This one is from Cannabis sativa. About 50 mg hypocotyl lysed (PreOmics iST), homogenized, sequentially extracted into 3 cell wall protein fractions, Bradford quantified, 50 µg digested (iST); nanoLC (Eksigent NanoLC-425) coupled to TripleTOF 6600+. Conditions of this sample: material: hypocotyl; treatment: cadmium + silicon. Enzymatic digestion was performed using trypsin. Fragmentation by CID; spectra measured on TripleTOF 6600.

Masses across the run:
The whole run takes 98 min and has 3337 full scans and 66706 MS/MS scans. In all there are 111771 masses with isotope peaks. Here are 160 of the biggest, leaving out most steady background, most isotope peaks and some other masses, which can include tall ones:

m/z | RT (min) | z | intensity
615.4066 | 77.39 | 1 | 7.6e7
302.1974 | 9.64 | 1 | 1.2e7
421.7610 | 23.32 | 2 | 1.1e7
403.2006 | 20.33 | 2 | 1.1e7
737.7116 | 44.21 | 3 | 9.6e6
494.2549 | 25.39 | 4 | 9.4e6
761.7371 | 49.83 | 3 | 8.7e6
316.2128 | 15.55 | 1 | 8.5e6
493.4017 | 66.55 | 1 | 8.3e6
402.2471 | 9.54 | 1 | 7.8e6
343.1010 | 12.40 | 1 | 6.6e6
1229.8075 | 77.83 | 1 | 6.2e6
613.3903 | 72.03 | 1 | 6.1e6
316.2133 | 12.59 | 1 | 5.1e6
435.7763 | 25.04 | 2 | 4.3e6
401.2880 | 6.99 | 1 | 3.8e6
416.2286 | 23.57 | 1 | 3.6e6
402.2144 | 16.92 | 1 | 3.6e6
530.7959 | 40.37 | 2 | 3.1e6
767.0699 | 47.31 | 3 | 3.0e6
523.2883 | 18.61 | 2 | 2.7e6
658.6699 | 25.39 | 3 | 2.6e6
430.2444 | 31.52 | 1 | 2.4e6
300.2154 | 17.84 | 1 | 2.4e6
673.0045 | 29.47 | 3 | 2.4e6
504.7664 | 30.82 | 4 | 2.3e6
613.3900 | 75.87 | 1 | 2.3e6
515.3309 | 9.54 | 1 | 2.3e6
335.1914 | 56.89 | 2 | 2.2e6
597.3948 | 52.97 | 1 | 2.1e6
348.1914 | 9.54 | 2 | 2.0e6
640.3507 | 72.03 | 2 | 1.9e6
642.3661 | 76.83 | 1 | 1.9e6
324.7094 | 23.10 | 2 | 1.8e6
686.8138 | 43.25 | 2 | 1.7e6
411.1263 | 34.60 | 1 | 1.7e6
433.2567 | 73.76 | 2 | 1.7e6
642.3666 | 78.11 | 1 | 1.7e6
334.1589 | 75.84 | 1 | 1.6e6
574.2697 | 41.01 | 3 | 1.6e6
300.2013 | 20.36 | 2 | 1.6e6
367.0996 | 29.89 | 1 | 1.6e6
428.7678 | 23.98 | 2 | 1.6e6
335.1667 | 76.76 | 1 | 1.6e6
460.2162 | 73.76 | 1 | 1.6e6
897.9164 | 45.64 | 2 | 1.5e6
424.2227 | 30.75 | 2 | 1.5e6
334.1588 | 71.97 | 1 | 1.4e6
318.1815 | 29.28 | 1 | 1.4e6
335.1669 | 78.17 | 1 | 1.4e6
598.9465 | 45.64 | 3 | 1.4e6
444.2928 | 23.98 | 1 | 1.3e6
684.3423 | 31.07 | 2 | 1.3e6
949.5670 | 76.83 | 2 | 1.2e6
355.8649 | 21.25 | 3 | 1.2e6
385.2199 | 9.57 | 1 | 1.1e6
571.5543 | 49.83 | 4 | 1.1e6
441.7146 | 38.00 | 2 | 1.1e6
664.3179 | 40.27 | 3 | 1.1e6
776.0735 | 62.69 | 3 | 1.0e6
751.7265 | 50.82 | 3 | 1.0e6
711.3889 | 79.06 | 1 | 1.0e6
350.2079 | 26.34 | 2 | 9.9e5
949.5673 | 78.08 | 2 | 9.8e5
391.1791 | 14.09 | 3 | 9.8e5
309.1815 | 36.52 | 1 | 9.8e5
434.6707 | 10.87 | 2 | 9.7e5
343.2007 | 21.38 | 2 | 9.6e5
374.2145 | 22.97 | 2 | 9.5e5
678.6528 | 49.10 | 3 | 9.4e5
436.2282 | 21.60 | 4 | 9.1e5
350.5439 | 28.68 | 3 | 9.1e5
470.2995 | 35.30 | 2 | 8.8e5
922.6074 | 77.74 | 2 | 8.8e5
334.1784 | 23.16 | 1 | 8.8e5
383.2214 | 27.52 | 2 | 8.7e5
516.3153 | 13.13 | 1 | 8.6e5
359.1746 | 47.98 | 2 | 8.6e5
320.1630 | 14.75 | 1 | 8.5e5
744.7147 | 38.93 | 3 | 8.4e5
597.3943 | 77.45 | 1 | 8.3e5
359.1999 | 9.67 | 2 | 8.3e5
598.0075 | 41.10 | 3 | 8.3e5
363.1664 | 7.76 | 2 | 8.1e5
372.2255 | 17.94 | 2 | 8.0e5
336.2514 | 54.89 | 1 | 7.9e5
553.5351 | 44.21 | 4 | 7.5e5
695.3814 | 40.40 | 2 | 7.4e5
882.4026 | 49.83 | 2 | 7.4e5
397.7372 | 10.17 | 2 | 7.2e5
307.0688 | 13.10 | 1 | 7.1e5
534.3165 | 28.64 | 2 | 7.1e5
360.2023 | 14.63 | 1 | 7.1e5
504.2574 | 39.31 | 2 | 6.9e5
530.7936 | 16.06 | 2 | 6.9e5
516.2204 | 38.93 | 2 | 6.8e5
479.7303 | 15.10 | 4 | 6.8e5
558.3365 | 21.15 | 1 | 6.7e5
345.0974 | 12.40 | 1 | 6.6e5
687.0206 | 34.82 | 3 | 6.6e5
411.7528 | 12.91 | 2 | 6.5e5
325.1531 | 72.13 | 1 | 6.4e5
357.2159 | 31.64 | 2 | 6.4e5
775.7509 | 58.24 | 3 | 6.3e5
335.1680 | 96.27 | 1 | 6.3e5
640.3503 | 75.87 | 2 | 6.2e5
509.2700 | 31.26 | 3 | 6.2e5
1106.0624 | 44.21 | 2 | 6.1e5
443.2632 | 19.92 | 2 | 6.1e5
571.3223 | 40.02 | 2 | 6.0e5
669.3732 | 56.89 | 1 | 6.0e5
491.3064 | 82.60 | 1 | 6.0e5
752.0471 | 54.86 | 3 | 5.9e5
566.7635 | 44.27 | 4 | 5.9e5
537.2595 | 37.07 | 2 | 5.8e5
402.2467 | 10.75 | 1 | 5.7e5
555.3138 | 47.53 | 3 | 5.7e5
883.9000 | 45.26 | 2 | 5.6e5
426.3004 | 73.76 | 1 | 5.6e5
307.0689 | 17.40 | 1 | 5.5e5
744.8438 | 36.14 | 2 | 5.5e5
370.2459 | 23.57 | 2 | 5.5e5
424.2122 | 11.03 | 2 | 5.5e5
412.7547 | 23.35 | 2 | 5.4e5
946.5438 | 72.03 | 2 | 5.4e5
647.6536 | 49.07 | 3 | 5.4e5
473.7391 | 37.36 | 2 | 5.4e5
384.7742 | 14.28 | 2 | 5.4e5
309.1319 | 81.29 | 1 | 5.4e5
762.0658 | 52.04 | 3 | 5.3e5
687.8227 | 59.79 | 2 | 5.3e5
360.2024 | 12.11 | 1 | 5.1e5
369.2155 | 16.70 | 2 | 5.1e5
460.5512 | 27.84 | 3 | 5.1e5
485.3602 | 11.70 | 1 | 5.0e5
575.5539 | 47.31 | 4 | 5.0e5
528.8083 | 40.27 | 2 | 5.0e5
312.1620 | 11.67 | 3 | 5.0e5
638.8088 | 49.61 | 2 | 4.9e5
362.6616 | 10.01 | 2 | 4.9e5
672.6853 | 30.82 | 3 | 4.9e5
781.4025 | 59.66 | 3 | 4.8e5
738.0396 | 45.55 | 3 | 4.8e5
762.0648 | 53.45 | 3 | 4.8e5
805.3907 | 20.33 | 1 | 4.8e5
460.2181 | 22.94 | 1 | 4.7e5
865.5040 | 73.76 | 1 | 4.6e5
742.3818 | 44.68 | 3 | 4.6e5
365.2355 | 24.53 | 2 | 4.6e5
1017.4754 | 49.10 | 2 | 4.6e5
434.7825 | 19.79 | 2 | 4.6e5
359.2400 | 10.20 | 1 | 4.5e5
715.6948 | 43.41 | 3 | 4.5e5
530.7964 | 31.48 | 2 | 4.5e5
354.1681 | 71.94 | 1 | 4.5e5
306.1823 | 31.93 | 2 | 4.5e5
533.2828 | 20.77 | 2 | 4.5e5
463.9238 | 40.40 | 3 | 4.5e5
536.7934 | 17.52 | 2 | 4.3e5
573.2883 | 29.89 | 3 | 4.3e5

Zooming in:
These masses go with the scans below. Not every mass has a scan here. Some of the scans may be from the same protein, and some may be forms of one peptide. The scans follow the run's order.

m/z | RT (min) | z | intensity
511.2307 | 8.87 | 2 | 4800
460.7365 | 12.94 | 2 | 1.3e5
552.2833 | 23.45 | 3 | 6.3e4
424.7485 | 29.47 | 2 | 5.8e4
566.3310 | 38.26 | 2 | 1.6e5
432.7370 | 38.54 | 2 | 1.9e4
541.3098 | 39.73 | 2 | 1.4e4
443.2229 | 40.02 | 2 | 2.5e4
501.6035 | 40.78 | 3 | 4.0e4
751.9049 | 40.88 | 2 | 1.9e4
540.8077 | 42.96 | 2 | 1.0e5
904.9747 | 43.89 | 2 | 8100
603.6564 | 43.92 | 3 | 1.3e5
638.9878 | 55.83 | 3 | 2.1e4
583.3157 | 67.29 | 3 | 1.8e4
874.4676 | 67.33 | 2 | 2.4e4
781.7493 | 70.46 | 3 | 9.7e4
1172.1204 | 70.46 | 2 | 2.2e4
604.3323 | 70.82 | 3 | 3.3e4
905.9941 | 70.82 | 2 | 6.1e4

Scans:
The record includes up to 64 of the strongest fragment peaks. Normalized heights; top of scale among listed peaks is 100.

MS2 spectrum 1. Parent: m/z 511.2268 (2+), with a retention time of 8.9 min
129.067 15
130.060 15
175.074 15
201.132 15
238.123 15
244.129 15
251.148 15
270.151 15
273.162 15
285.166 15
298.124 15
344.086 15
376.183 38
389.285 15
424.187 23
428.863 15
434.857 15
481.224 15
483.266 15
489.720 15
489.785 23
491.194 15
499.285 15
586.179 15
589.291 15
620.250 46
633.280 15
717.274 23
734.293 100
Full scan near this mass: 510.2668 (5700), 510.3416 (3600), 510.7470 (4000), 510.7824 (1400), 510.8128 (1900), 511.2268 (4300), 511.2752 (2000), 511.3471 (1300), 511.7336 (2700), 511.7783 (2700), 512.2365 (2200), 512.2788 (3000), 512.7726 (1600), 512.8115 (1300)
Rank 1: SSLNEDNDK
Probability correct: 0.95
Competing matches: none found
Ions assigned: y3 at 376.18; y5 at 620.25; y6 at 734.29; y7^2 at 424.19; b2 at 175.07; y2-H2O at 244.13; y6-NH3 at 717.27

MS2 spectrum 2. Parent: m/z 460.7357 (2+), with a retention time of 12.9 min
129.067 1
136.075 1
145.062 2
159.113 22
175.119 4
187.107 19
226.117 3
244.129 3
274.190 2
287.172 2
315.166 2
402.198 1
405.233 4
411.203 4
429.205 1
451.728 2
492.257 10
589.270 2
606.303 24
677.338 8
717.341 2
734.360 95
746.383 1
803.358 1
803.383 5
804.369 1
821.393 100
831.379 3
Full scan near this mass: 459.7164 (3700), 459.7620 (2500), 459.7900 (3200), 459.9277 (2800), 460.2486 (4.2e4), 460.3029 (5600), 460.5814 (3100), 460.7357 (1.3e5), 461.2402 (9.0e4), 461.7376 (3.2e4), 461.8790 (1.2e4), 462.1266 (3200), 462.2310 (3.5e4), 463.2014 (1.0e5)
Rank 1: VSGANSMVR
Probability correct: 0.99
Competing matches: none found
Ions assigned: y1 at 175.12; y2 at 274.19; y3 at 405.23; y4 at 492.26; y5 at 606.30; y6 at 677.34; y7 at 734.36; y8 at 821.39; y8^2 at 411.20; b2 at 187.11; b3 at 244.13; b4 at 315.17; b5 at 429.21; y5-NH3 at 589.27; y7-NH3 at 717.34; y8-H2O at 803.38; y8-NH3 at 804.37; y8-H2O^2 at 402.20; b3-H2O at 226.12; a2 at 159.11; a4 at 287.17; precursor-H2O^2 at 451.73; GA internal at 129.07; SG internal at 145.06

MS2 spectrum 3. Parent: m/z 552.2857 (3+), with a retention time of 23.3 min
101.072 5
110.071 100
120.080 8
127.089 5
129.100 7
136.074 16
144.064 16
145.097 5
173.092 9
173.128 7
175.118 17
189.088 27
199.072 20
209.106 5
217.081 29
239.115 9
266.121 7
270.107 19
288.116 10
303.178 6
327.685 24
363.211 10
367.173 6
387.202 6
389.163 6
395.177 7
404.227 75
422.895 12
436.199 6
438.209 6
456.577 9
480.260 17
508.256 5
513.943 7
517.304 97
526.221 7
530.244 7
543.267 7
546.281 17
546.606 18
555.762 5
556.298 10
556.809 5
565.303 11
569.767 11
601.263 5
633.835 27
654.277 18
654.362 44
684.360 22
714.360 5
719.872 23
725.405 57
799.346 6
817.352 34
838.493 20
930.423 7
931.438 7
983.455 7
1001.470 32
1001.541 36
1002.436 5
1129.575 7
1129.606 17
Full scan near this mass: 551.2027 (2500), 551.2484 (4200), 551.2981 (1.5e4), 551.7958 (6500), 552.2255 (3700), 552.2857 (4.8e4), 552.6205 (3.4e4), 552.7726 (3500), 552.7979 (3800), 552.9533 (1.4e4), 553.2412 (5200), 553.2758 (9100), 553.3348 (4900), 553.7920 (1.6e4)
Rank 1: DTATHQYIAHITQR
Probability correct: 0.99
Competing matches: none found
Ions assigned: y1 at 175.12; y2 at 303.18; y3 at 404.23; y4 at 517.30; y5 at 654.36; y5^2 at 327.69; y6 at 725.41; y6^2 at 363.21; y7 at 838.49; y8 at 1001.54; y9 at 1129.61; y9^2 at 565.30; y10^2 at 633.84; y11^2 at 684.36; y11^3 at 456.58; y12^2 at 719.87; b2 at 217.08; b3 at 288.12; b4 at 389.16; b5 at 526.22; b6 at 654.28; b7 at 817.35; b8 at 930.42; b9 at 1001.47; b10^2 at 569.77; y3-NH3 at 387.20; y9-H2O^2 at 556.30; b2-H2O at 199.07; b3-H2O at 270.11; b7-H2O at 799.35; b9-H2O at 983.46; a2 at 189.09; precursor-H2O^3 at 546.28; precursor-NH3^3 at 546.61; TA-CO internal at 145.10; TA internal at 173.09; HQ internal at 266.12; THQ internal at 367.17; ATHQ internal at 438.21; imm. Q at 101.07; imm. H at 110.07; imm. Y at 136.07

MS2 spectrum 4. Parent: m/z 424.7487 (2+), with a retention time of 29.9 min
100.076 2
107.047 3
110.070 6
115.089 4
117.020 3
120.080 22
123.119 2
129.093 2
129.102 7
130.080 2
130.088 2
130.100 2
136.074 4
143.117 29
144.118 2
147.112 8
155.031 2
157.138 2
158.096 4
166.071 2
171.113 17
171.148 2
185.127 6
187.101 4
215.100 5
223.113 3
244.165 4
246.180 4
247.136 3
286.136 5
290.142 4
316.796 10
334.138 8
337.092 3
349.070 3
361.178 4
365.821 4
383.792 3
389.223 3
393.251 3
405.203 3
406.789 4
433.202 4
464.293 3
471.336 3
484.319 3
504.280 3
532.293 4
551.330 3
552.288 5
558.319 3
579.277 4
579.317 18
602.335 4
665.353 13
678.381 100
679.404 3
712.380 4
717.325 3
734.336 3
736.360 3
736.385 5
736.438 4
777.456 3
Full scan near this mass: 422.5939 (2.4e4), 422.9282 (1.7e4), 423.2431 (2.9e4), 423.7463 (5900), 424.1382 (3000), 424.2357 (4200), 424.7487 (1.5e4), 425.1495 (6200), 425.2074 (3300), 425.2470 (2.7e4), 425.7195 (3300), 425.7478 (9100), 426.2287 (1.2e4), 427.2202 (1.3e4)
Rank 1: AVVDAFVK
Probability correct: 0.98
Competing matches: none found
Ions assigned: y1 at 147.11; y2 at 246.18; y3 at 393.25; y4 at 464.29; y5 at 579.32; y6 at 678.38; y7 at 777.46; y7^2 at 389.22; b2 at 171.11; y1-H2O at 129.10; y1-NH3 at 130.09; a2 at 143.12; VD internal at 215.10; DAF internal at 334.14; imm. F at 120.08

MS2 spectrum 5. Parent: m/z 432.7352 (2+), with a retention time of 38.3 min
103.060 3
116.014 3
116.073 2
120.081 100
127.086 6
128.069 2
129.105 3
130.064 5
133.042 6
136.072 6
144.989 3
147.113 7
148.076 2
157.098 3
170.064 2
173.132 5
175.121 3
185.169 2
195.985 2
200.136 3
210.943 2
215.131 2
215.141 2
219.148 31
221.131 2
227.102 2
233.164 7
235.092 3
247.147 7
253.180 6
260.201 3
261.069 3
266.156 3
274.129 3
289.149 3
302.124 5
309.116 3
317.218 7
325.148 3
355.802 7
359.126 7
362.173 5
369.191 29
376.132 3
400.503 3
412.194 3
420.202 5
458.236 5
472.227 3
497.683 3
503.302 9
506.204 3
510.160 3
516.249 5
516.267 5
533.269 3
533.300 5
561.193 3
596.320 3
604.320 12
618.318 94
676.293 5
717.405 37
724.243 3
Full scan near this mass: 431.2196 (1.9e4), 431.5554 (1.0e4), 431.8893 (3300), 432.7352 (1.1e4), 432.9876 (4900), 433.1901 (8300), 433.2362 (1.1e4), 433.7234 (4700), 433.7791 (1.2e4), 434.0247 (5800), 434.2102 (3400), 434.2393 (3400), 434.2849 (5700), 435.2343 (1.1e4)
Rank 1: FVDWGIK
Probability correct: 0.98
Competing matches: none found
Ions assigned: y1 at 147.11; y2 at 260.20; y3 at 317.22; y4 at 503.30; y5 at 618.32; y6 at 717.41; b2 at 247.15; b3 at 362.17; y1-H2O at 129.11; a2 at 219.15; imm. F at 120.08

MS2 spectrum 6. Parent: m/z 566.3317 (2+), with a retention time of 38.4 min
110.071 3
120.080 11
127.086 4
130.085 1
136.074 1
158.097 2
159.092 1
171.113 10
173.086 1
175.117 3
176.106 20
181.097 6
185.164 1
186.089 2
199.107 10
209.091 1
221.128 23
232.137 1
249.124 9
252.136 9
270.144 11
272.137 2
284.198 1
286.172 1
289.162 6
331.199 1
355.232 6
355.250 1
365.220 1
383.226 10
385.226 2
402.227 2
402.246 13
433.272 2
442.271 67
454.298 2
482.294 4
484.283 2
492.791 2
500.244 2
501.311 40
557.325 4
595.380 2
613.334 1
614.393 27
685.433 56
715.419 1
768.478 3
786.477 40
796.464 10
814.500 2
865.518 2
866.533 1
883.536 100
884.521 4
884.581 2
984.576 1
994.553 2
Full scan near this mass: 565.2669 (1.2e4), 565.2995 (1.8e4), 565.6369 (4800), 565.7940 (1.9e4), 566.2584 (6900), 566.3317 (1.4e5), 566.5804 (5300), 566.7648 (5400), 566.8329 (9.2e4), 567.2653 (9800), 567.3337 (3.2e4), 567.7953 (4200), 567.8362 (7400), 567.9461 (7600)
Rank 1: FTPTAIVIGGR
Probability correct: 0.99
Competing matches: none found
Ions assigned: y1 at 175.12; y2 at 232.14; y3 at 289.16; y4 at 402.25; y5 at 501.31; y6 at 614.39; y7 at 685.43; y8 at 786.48; y9 at 883.54; y9^2 at 442.27; y10 at 984.58; y10^2 at 492.79; b2 at 249.12; y3-NH3 at 272.14; y4-NH3 at 385.23; y5-NH3 at 484.28; y8-H2O at 768.48; y9-H2O at 865.52; y9-H2O^2 at 433.27; b5-H2O at 500.24; b6-H2O at 613.33; a2 at 221.13; precursor-H2O^2 at 557.33; IG internal at 171.11; TP-H2O internal at 181.10; TP internal at 199.11; PTA internal at 270.14; AIV internal at 284.20; TAI internal at 286.17; PTAI internal at 383.23; PTAIV internal at 482.29; PTAIVI internal at 595.38; imm. F at 120.08

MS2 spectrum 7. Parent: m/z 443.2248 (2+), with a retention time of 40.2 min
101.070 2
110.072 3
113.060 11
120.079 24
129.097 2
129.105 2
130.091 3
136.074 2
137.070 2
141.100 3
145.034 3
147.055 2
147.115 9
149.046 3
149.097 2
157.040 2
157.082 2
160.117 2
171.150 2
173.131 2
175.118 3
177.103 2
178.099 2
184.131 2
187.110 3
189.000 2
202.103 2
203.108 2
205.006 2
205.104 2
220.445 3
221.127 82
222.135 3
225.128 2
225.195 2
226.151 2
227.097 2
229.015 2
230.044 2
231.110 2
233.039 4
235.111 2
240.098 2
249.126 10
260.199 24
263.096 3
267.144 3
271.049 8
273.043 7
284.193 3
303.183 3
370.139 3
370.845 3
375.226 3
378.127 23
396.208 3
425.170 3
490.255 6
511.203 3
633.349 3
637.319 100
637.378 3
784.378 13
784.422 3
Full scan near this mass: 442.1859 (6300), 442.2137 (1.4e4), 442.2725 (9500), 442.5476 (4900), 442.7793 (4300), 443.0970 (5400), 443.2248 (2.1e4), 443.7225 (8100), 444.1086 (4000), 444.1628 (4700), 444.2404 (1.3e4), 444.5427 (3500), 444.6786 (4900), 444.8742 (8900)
Rank 1: TFFDDIK
Probability correct: 0.99
Competing matches: none found
Ions assigned: y1 at 147.12; y2 at 260.20; y3 at 375.23; y4 at 490.26; y5 at 637.32; b2 at 249.13; y1-H2O at 129.11; b2-H2O at 231.11; a2 at 221.13; imm. F at 120.08

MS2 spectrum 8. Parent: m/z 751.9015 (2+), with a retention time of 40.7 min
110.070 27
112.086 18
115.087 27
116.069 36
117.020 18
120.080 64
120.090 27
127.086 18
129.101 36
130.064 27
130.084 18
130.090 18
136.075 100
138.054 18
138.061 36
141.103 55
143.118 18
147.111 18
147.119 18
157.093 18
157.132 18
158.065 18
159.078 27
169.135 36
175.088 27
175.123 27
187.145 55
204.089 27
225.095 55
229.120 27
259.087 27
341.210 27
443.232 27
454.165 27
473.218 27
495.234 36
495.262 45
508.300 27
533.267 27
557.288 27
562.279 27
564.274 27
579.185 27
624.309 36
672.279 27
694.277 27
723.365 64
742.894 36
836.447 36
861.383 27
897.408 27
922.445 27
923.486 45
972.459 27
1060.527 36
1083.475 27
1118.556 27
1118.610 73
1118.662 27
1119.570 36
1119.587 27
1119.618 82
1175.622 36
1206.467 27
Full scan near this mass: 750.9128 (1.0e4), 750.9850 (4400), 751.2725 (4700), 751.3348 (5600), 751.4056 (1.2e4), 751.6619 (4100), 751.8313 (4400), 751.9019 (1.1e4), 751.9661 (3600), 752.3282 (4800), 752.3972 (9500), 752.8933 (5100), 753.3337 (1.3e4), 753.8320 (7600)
Rank 1: TLIDHSIVESFGGK
Probability correct: 0.99
Competing matches: none found
Ions assigned: y1 at 147.11; y5 at 495.26; y6 at 624.31; y7 at 723.37; y8 at 836.45; y9 at 923.49; y10 at 1060.53; y1-H2O at 129.10; y1-NH3 at 130.08; a2 at 187.15; precursor-H2O^2 at 742.89; imm. H at 110.07; imm. F at 120.08

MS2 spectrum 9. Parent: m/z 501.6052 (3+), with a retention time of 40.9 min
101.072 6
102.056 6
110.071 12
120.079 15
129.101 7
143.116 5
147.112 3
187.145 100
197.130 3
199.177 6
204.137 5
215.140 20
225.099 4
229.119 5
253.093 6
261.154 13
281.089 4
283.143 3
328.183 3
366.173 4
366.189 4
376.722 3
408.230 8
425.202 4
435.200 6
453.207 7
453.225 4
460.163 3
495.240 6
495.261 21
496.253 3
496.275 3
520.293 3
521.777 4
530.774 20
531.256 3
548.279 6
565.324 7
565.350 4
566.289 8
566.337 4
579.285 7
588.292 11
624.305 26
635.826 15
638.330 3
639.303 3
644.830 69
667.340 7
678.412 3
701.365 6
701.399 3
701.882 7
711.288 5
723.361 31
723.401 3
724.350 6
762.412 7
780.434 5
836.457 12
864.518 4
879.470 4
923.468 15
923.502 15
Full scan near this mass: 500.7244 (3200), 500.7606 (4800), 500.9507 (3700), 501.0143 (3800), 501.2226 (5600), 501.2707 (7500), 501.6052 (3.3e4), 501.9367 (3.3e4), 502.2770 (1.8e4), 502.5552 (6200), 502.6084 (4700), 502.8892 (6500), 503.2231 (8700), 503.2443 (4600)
Same neutral mass as scan 8, in a different charge state and at about the same time. Recurring here: that scan's y1, y5, y6, y7, y8 and y9.
Rank 1: TLIDHSIVESFGGK
Probability correct: 0.99
Competing matches: none found
Ions assigned: y1 at 147.11; y2 at 204.14; y3 at 261.15; y4 at 408.23; y5 at 495.26; y6 at 624.31; y7 at 723.36; y8 at 836.46; y9 at 923.47; y10^2 at 530.77; y11^2 at 588.29; y12^2 at 644.83; y13^2 at 701.37; b2 at 215.14; b6 at 667.34; b7 at 780.43; b10^2 at 548.28; y1-H2O at 129.10; y10-H2O^2 at 521.78; y11-H2O^2 at 579.29; y12-H2O^2 at 635.83; b2-H2O at 197.13; b7-H2O at 762.41; a2 at 187.15; HS internal at 225.10; ID internal at 229.12; DH internal at 253.09; IDHS internal at 453.21; imm. E at 102.06; imm. H at 110.07; imm. F at 120.08

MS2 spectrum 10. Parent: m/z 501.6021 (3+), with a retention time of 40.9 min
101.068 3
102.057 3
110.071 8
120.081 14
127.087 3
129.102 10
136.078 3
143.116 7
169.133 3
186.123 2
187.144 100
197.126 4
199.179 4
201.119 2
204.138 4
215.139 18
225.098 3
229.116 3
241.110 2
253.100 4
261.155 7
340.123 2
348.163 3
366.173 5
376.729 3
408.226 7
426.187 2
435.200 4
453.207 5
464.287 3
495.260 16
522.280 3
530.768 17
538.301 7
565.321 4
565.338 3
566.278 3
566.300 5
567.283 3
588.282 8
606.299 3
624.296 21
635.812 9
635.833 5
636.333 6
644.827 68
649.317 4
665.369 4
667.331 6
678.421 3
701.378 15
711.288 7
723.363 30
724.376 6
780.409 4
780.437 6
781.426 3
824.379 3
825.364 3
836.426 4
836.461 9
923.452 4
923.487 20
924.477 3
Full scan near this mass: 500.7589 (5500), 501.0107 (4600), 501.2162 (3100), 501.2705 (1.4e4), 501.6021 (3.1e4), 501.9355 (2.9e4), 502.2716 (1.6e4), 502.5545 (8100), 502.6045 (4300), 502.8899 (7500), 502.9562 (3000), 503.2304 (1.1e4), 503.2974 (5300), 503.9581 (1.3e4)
The same neutral mass as scan 8, at another charge and at about the same time. Shared peaks include scan 8's y5, y6, y7, y8 and y9.
Rank 1: TLIDHSIVESFGGK
Probability correct: 0.99
Competing matches: none found
Ions assigned: y2 at 204.14; y3 at 261.16; y4 at 408.23; y5 at 495.26; y6 at 624.30; y7 at 723.36; y8 at 836.46; y9 at 923.49; y10^2 at 530.77; y11^2 at 588.28; y12^2 at 644.83; y13^2 at 701.38; b2 at 215.14; b6 at 667.33; b7 at 780.44; y1-H2O at 129.10; y2-H2O at 186.12; y6-H2O at 606.30; y12-H2O^2 at 635.83; b2-H2O at 197.13; a2 at 187.14; HS internal at 225.10; ID internal at 229.12; DHS internal at 340.12; IDHS internal at 453.21; imm. H at 110.07; imm. F at 120.08; y12-H2O^2 isotope at 636.33

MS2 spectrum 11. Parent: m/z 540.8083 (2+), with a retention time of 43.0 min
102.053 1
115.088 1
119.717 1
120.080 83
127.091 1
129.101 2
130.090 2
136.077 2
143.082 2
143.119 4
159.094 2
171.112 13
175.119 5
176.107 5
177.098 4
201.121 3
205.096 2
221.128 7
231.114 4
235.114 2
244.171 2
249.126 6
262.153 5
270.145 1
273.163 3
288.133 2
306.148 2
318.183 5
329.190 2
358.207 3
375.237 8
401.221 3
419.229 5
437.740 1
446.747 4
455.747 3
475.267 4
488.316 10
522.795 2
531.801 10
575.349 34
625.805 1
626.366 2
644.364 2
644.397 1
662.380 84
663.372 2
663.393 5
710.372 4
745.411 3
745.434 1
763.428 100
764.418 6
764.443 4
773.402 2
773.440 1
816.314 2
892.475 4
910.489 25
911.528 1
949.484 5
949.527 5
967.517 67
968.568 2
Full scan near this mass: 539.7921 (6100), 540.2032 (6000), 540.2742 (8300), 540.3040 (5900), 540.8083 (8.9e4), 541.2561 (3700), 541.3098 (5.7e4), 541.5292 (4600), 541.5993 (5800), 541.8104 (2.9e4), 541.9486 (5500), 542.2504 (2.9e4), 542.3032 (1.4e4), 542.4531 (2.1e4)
Rank 1: LGFTSSLLSR
Probability correct: 0.99
Competing matches: none found
Ions assigned: y1 at 175.12; y2 at 262.15; y3 at 375.24; y4 at 488.32; y5 at 575.35; y6 at 662.38; y7 at 763.43; y8 at 910.49; y8^2 at 455.75; y9 at 967.52; b2 at 171.11; b3 at 318.18; b4 at 419.23; y3-NH3 at 358.21; y6-H2O at 644.36; y7-H2O at 745.41; y8-H2O at 892.48; y8-H2O^2 at 446.75; b4-H2O at 401.22; a2 at 143.12; precursor-H2O^2 at 531.80; SL internal at 201.12; GF internal at 205.10; imm. F at 120.08

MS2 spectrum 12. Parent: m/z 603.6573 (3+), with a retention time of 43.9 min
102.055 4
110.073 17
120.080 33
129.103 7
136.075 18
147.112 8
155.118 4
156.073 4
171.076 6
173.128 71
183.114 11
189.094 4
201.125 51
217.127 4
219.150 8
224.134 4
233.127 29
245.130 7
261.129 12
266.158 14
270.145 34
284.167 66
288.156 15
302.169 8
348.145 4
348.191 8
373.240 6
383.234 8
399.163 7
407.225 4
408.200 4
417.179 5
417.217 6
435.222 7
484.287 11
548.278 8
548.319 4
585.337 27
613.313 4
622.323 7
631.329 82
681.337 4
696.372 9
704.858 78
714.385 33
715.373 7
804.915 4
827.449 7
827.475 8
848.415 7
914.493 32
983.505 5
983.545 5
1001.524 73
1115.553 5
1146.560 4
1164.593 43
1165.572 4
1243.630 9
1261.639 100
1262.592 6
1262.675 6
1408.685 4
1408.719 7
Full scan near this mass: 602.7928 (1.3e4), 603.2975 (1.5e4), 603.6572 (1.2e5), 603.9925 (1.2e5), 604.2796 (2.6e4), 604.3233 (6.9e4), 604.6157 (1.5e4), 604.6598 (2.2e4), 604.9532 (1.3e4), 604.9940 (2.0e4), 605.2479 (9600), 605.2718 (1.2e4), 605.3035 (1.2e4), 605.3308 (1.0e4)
Rank 1: ISTVFPYSSLETSIHK
Probability correct: 0.99
Competing matches: none found
Ions assigned: y1 at 147.11; y2 at 284.17; y4 at 484.29; y5 at 585.34; y6 at 714.39; y7 at 827.48; y8 at 914.49; y9 at 1001.52; y10 at 1164.59; y11 at 1261.64; y11^2 at 631.33; y12 at 1408.72; y12^2 at 704.86; y14^2 at 804.92; b2 at 201.13; b3 at 302.17; y1-H2O at 129.10; y6-H2O at 696.37; y9-H2O at 983.51; y10-H2O at 1146.56; y11-H2O at 1243.63; y11-H2O^2 at 622.32; b2-H2O at 183.11; b4-H2O at 383.23; a2 at 173.13; FP internal at 245.13; STV-H2O internal at 270.15; STV internal at 288.16; TVF internal at 348.19; STVF internal at 435.22; imm. E at 102.06; imm. H at 110.07; imm. F at 120.08; imm. Y at 136.08

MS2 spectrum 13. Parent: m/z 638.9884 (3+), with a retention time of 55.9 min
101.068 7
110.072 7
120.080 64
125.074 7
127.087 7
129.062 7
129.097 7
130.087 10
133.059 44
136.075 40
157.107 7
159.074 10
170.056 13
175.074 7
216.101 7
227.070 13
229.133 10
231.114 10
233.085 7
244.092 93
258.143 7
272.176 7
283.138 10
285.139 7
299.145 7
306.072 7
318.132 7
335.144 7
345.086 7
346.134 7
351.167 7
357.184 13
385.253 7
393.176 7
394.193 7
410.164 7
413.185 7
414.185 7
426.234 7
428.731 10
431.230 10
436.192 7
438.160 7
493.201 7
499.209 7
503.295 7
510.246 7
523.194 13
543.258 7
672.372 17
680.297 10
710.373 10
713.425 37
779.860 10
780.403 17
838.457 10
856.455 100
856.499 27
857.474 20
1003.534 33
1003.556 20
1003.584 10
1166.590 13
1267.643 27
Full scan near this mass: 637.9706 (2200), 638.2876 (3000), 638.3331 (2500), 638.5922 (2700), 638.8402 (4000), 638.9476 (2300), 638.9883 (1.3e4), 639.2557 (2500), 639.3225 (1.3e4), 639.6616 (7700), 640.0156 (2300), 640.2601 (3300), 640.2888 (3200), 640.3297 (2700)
Rank 1: DQIGSFTYFPSLQFHK
Probability correct: 0.90
Competing matches: none found
Ions assigned: y3 at 431.23; y5 at 672.37; y7 at 856.46; y7^2 at 428.73; y8 at 1003.53; y9 at 1166.59; y10 at 1267.64; b2 at 244.09; y1-NH3 at 130.09; y7-H2O at 838.46; b2-NH3 at 227.07; a2 at 216.10; IGS internal at 258.14; GSFT internal at 393.18; PSLQ internal at 426.23; imm. H at 110.07; imm. F at 120.08; imm. Y at 136.08

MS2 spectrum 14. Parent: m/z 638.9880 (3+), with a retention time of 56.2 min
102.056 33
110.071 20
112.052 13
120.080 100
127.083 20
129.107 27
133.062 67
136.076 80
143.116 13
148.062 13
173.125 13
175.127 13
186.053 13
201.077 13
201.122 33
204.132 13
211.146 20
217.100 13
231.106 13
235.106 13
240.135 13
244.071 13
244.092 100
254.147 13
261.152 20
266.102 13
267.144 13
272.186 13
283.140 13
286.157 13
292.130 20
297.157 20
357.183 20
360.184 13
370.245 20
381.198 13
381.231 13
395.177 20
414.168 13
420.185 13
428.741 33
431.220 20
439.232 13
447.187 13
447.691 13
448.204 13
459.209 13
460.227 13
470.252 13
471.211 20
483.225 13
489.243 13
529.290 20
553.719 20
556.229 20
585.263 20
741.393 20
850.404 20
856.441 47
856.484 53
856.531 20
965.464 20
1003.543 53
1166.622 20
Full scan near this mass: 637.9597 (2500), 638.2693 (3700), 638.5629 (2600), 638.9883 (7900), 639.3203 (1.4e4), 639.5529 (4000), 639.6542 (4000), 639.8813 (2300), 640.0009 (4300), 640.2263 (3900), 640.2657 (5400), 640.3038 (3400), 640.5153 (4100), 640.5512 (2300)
The same precursor as scan 13 and at about the same time. Shared peaks include scan 13's b2, y7^2 and y8.
Rank 1: DQIGSFTYFPSLQFHK
Probability correct: 0.90
Competing matches: none found
Ions assigned: y7 at 856.48; y7^2 at 428.74; y8 at 1003.54; y9 at 1166.62; b2 at 244.09; b3 at 357.18; y2-NH3 at 267.14; y6-H2O at 741.39; b5-H2O at 483.23; GSF internal at 292.13; imm. H at 110.07; imm. F at 120.08; imm. Y at 136.08

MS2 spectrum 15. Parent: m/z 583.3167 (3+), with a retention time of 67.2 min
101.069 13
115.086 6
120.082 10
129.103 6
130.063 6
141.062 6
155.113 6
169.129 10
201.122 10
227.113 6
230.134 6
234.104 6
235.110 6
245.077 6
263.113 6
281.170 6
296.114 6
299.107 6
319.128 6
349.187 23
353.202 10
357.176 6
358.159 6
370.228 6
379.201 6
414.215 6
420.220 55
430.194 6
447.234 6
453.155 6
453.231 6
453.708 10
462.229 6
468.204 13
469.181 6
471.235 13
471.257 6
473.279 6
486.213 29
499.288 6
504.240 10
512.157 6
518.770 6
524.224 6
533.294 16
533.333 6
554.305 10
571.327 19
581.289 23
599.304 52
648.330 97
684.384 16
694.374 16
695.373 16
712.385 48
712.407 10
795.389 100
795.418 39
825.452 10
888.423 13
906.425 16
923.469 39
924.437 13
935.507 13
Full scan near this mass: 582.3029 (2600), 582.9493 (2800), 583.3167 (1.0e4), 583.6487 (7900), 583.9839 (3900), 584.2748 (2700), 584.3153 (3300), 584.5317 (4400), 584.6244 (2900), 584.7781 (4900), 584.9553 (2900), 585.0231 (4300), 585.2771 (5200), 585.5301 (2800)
Rank 1: QIEDILLQFDLASSR
Probability correct: 0.99
Competing matches: none found
Ions assigned: y3 at 349.19; y4 at 420.22; y5 at 533.29; y6 at 648.33; y7 at 795.39; y8 at 923.47; y8^2 at 462.23; y9^2 at 518.77; b4 at 486.21; b5 at 599.30; b6 at 712.39; y8-NH3 at 906.43; y8-H2O^2 at 453.23; b4-H2O at 468.20; b5-H2O at 581.29; b6-H2O at 694.37; b6-NH3 at 695.37; b8-H2O at 935.51; ED internal at 245.08; IED internal at 358.16; LQFD internal at 504.24; imm. F at 120.08

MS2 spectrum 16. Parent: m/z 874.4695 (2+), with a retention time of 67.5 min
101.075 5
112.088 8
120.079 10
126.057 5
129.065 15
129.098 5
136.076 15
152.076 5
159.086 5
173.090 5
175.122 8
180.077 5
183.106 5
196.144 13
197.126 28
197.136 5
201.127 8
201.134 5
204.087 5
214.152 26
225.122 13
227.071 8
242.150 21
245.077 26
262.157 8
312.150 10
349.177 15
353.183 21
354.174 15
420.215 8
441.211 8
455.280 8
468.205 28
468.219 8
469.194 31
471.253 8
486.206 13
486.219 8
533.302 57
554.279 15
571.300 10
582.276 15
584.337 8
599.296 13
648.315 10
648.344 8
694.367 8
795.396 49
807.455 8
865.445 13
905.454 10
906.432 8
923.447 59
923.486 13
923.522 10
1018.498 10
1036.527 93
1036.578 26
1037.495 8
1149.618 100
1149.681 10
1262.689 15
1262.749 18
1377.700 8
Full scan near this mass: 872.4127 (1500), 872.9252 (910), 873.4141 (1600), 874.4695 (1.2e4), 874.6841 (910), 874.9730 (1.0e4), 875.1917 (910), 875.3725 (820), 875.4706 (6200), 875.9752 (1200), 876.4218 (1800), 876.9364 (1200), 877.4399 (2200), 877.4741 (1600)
Same neutral mass as scan 15, at another charge and at about the same time. Recurring here: that scan's b4, b5, y4, y5, y6 and y7.
Rank 1: QIEDILLQFDLASSR
Probability correct: 0.99
Competing matches: none found
Ions assigned: y1 at 175.12; y3 at 349.18; y4 at 420.22; y5 at 533.30; y6 at 648.34; y7 at 795.40; y8 at 923.45; y9 at 1036.53; y10 at 1149.62; y11 at 1262.69; y12 at 1377.70; b2 at 242.15; b4 at 486.22; b5 at 599.30; y8-H2O at 905.45; y8-NH3 at 906.43; b2-NH3 at 225.12; b3-H2O at 353.18; b4-H2O at 468.21; b4-NH3 at 469.19; b5-NH3 at 582.28; b6-H2O at 694.37; b7-H2O at 807.46; a2 at 214.15; a5 at 571.30; precursor-H2O^2 at 865.45; ED internal at 245.08; DILL internal at 455.28; imm. R-NH3 at 112.09; imm. F at 120.08

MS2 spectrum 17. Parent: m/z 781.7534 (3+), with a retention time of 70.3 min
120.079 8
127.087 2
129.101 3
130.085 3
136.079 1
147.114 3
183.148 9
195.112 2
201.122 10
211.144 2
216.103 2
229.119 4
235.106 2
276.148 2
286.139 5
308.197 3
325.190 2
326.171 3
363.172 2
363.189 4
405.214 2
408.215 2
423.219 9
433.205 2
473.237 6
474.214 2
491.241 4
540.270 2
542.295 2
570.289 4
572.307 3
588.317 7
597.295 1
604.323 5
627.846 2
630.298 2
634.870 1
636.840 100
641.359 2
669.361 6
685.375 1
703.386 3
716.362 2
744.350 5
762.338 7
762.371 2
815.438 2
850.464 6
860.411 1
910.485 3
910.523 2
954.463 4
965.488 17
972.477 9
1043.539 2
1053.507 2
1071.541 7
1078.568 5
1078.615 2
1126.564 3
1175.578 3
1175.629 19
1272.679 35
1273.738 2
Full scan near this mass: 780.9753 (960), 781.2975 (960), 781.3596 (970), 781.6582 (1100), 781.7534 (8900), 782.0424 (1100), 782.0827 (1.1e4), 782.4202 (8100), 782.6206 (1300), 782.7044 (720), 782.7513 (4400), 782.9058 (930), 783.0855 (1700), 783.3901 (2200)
Rank 1: DIGFSQGGPIVPPIDFVLQSEK
Probability correct: 0.99
Competing matches: none found
Ions assigned: y1 at 147.11; y3 at 363.19; y4 at 491.24; y5 at 604.32; y6 at 703.39; y7 at 850.46; y8 at 965.49; y9 at 1078.57; y10 at 1175.63; y10^2 at 588.32; y11 at 1272.68; y11^2 at 636.84; b2 at 229.12; b3 at 286.14; b4 at 433.21; b8 at 762.34; b10 at 972.48; b11 at 1071.54; y1-H2O at 129.10; y1-NH3 at 130.09; y4-H2O at 473.24; y4-NH3 at 474.21; y6-H2O at 685.38; y11-H2O^2 at 627.85; b6-H2O at 630.30; b10-H2O at 954.46; a2 at 201.12; a4 at 405.21; PI-CO internal at 183.15; PP internal at 195.11; PI internal at 211.14; FS internal at 235.11; PPI internal at 308.20; PID internal at 326.17; PPID internal at 423.22; PPIDF internal at 570.29; PIDFV internal at 572.31; PPIDFV internal at 669.36; imm. F at 120.08

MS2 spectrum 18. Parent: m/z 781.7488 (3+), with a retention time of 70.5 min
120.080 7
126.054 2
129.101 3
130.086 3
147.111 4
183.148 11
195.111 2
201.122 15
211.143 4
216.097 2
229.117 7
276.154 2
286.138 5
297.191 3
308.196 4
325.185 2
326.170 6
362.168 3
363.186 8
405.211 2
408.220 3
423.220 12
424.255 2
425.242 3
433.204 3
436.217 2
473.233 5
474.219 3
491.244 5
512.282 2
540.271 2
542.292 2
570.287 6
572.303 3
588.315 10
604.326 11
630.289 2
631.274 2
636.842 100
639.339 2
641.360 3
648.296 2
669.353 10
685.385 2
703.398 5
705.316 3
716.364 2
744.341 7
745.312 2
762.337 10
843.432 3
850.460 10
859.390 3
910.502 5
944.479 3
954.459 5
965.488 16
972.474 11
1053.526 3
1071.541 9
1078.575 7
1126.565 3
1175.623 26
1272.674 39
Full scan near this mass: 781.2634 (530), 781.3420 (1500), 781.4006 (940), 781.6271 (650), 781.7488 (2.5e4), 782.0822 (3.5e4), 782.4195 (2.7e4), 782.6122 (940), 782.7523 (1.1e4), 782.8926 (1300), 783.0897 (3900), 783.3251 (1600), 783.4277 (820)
The same precursor as scan 17 and at about the same time. Recurring here: scan 17's y6, y7, y8, y9, y10, y10^2, y11 and y11^2.
Rank 1: DIGFSQGGPIVPPIDFVLQSEK
Probability correct: 0.99
Competing matches: none found
Ions assigned: y1 at 147.11; y2 at 276.15; y3 at 363.19; y4 at 491.24; y5 at 604.33; y6 at 703.40; y7 at 850.46; y8 at 965.49; y9 at 1078.58; y10 at 1175.62; y10^2 at 588.32; y11 at 1272.67; y11^2 at 636.84; b2 at 229.12; b3 at 286.14; b4 at 433.20; b6 at 648.30; b7 at 705.32; b8 at 762.34; b9 at 859.39; b10 at 972.47; b11 at 1071.54; y1-H2O at 129.10; y1-NH3 at 130.09; y4-H2O at 473.23; y4-NH3 at 474.22; y6-H2O at 685.39; b6-H2O at 630.29; b6-NH3 at 631.27; b8-NH3 at 745.31; b10-H2O at 954.46; b11-H2O at 1053.53; a2 at 201.12; a4 at 405.21; a10 at 944.48; PI-CO internal at 183.15; PP internal at 195.11; PI internal at 211.14; SQ internal at 216.10; PPI internal at 308.20; GGPI internal at 325.19; PID internal at 326.17; DFV internal at 362.17; PPID internal at 423.22; PPIDF internal at 570.29; PIDFV internal at 572.30; PPIDFV internal at 669.35; imm. F at 120.08

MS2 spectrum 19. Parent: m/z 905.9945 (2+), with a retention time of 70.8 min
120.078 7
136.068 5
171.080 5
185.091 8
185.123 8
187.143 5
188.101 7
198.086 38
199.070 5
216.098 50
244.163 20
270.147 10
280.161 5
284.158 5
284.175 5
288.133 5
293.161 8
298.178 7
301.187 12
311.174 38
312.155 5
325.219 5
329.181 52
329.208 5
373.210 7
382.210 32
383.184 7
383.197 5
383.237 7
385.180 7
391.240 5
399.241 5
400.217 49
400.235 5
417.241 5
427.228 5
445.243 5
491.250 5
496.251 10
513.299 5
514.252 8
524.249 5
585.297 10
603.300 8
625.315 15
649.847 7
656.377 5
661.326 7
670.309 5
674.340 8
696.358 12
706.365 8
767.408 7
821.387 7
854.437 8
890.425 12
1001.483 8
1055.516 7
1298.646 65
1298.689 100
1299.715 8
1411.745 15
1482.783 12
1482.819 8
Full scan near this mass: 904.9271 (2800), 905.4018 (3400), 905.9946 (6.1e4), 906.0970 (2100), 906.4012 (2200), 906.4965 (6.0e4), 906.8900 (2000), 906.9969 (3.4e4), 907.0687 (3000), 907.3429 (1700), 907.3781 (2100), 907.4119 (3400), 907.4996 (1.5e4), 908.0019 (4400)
Rank 1: NTIALPSLFSAAFSFPK
Probability correct: 0.99
Competing matches: none found
Ions assigned: y2 at 244.16; y3 at 391.24; y6 at 696.36; y7 at 767.41; y8 at 854.44; y12 at 1298.69; y12^2 at 649.85; y13 at 1411.75; y14 at 1482.78; b2 at 216.10; b3 at 329.18; b4 at 400.22; b5 at 513.30; b2-H2O at 198.09; b2-NH3 at 199.07; b3-H2O at 311.17; b3-NH3 at 312.16; b4-H2O at 382.21; b4-NH3 at 383.20; a2 at 188.10; a3 at 301.19; PS internal at 185.09; PSLF internal at 445.24; imm. F at 120.08

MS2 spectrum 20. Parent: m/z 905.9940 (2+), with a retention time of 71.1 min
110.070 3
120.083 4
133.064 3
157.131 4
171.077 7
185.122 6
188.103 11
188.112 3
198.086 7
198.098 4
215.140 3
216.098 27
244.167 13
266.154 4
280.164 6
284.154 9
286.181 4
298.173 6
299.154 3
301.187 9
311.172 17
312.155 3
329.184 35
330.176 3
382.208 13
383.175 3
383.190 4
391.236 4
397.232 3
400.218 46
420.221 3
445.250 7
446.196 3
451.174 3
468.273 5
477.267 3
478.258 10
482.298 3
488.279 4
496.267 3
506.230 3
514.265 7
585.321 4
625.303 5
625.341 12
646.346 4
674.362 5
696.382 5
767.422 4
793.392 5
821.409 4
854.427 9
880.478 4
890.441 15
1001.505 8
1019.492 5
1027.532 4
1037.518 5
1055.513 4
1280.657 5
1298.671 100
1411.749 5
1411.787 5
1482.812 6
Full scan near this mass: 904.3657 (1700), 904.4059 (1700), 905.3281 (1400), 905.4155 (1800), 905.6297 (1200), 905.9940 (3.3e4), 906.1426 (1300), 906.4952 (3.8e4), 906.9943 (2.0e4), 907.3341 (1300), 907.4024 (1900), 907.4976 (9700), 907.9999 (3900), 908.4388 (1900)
The same precursor as scan 19 and at about the same time. The peaks in common include scan 19's b4, y2, y3, y7, y8, y12, y13 and y14.
Rank 1: NTIALPSLFSAAFSFPK
Probability correct: 0.99
Competing matches: none found
Ions assigned: y2 at 244.17; y3 at 391.24; y4 at 478.26; y5 at 625.34; y6 at 696.38; y7 at 767.42; y8 at 854.43; y9 at 1001.51; y12 at 1298.67; y13 at 1411.75; y14 at 1482.81; b2 at 216.10; b3 at 329.18; b4 at 400.22; y12-H2O at 1280.66; b2-H2O at 198.09; b3-H2O at 311.17; b3-NH3 at 312.16; b4-H2O at 382.21; b4-NH3 at 383.19; b5-NH3 at 496.27; b10-NH3 at 1027.53; a2 at 188.10; a3 at 301.19; TI internal at 215.14; imm. F at 120.08

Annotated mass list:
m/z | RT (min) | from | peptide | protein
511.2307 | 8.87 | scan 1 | SSLNEDNDK | Beta-fructofuranosidase (A0A7J6HY01)
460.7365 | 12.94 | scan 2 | VSGANSMVR | Peptidase A1 domain-containing protein (A0A7J6G7A7)
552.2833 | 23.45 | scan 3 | DTATHQYIAHITQR | Peptidase A1 domain-containing protein (A0A7J6G7A7)
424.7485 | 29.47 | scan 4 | AVVDAFVK | Peptidase A1 domain-containing protein (A0A7J6G7A7)
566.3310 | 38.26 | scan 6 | FTPTAIVIGGR | Peptidase A1 domain-containing protein (A0A7J6G7A7)
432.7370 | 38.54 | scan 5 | FVDWGIK | Peptidase A1 domain-containing protein (A0A7J6G7A7)
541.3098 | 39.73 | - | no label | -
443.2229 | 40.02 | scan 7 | TFFDDIK | Beta-fructofuranosidase (A0A7J6HY01)
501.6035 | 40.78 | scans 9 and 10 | TLIDHSIVESFGGK | Beta-fructofuranosidase (A0A7J6HY01)
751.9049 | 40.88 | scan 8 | TLIDHSIVESFGGK | Beta-fructofuranosidase (A0A7J6HY01)
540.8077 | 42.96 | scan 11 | LGFTSSLLSR | a variant or close relative of Peptidase A1 domain-containing protein (A0A7J6G7A7)
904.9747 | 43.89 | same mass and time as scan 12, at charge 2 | ISTVFPYSSLETSIHK | Peptidase A1 domain-containing protein (A0A7J6G7A7)
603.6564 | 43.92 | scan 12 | ISTVFPYSSLETSIHK | Peptidase A1 domain-containing protein (A0A7J6G7A7)
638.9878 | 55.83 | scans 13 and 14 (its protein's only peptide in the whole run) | DQIGSFTYFPSLQFHK | L-ascorbate oxidase homolog (A0A803PF21) (rests on one peptide)
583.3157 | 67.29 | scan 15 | QIEDILLQFDLASSR | Peptidase A1 domain-containing protein (A0A7J6G7A7)
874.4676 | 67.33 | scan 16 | QIEDILLQFDLASSR | Peptidase A1 domain-containing protein (A0A7J6G7A7)
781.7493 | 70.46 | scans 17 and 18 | DIGFSQGGPIVPPIDFVLQSEK | Peptidase A1 domain-containing protein (A0A7J6G7A7)
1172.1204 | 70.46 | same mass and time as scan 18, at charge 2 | DIGFSQGGPIVPPIDFVLQSEK | Peptidase A1 domain-containing protein (A0A7J6G7A7)
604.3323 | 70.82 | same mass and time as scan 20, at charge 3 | NTIALPSLFSAAFSFPK | Peptidase A1 domain-containing protein (A0A7J6G7A7)
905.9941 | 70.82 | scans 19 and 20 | NTIALPSLFSAAFSFPK | Peptidase A1 domain-containing protein (A0A7J6G7A7)

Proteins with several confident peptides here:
- Scans 1, 7, 8, 9 and 10: 3 peptides of Beta-fructofuranosidase (G4B88_022373, A0A7J6HY01). These scans cover residues 324-330, 491-499 and 519-532 of its 579 residues.
- Scans 2, 3, 4, 5, 6, 11, 12, 15, 16, 17, 18, 19 and 20: 10 peptides of Peptidase A1 domain-containing protein (G4B88_008341, A0A7J6G7A7) or of its close relatives.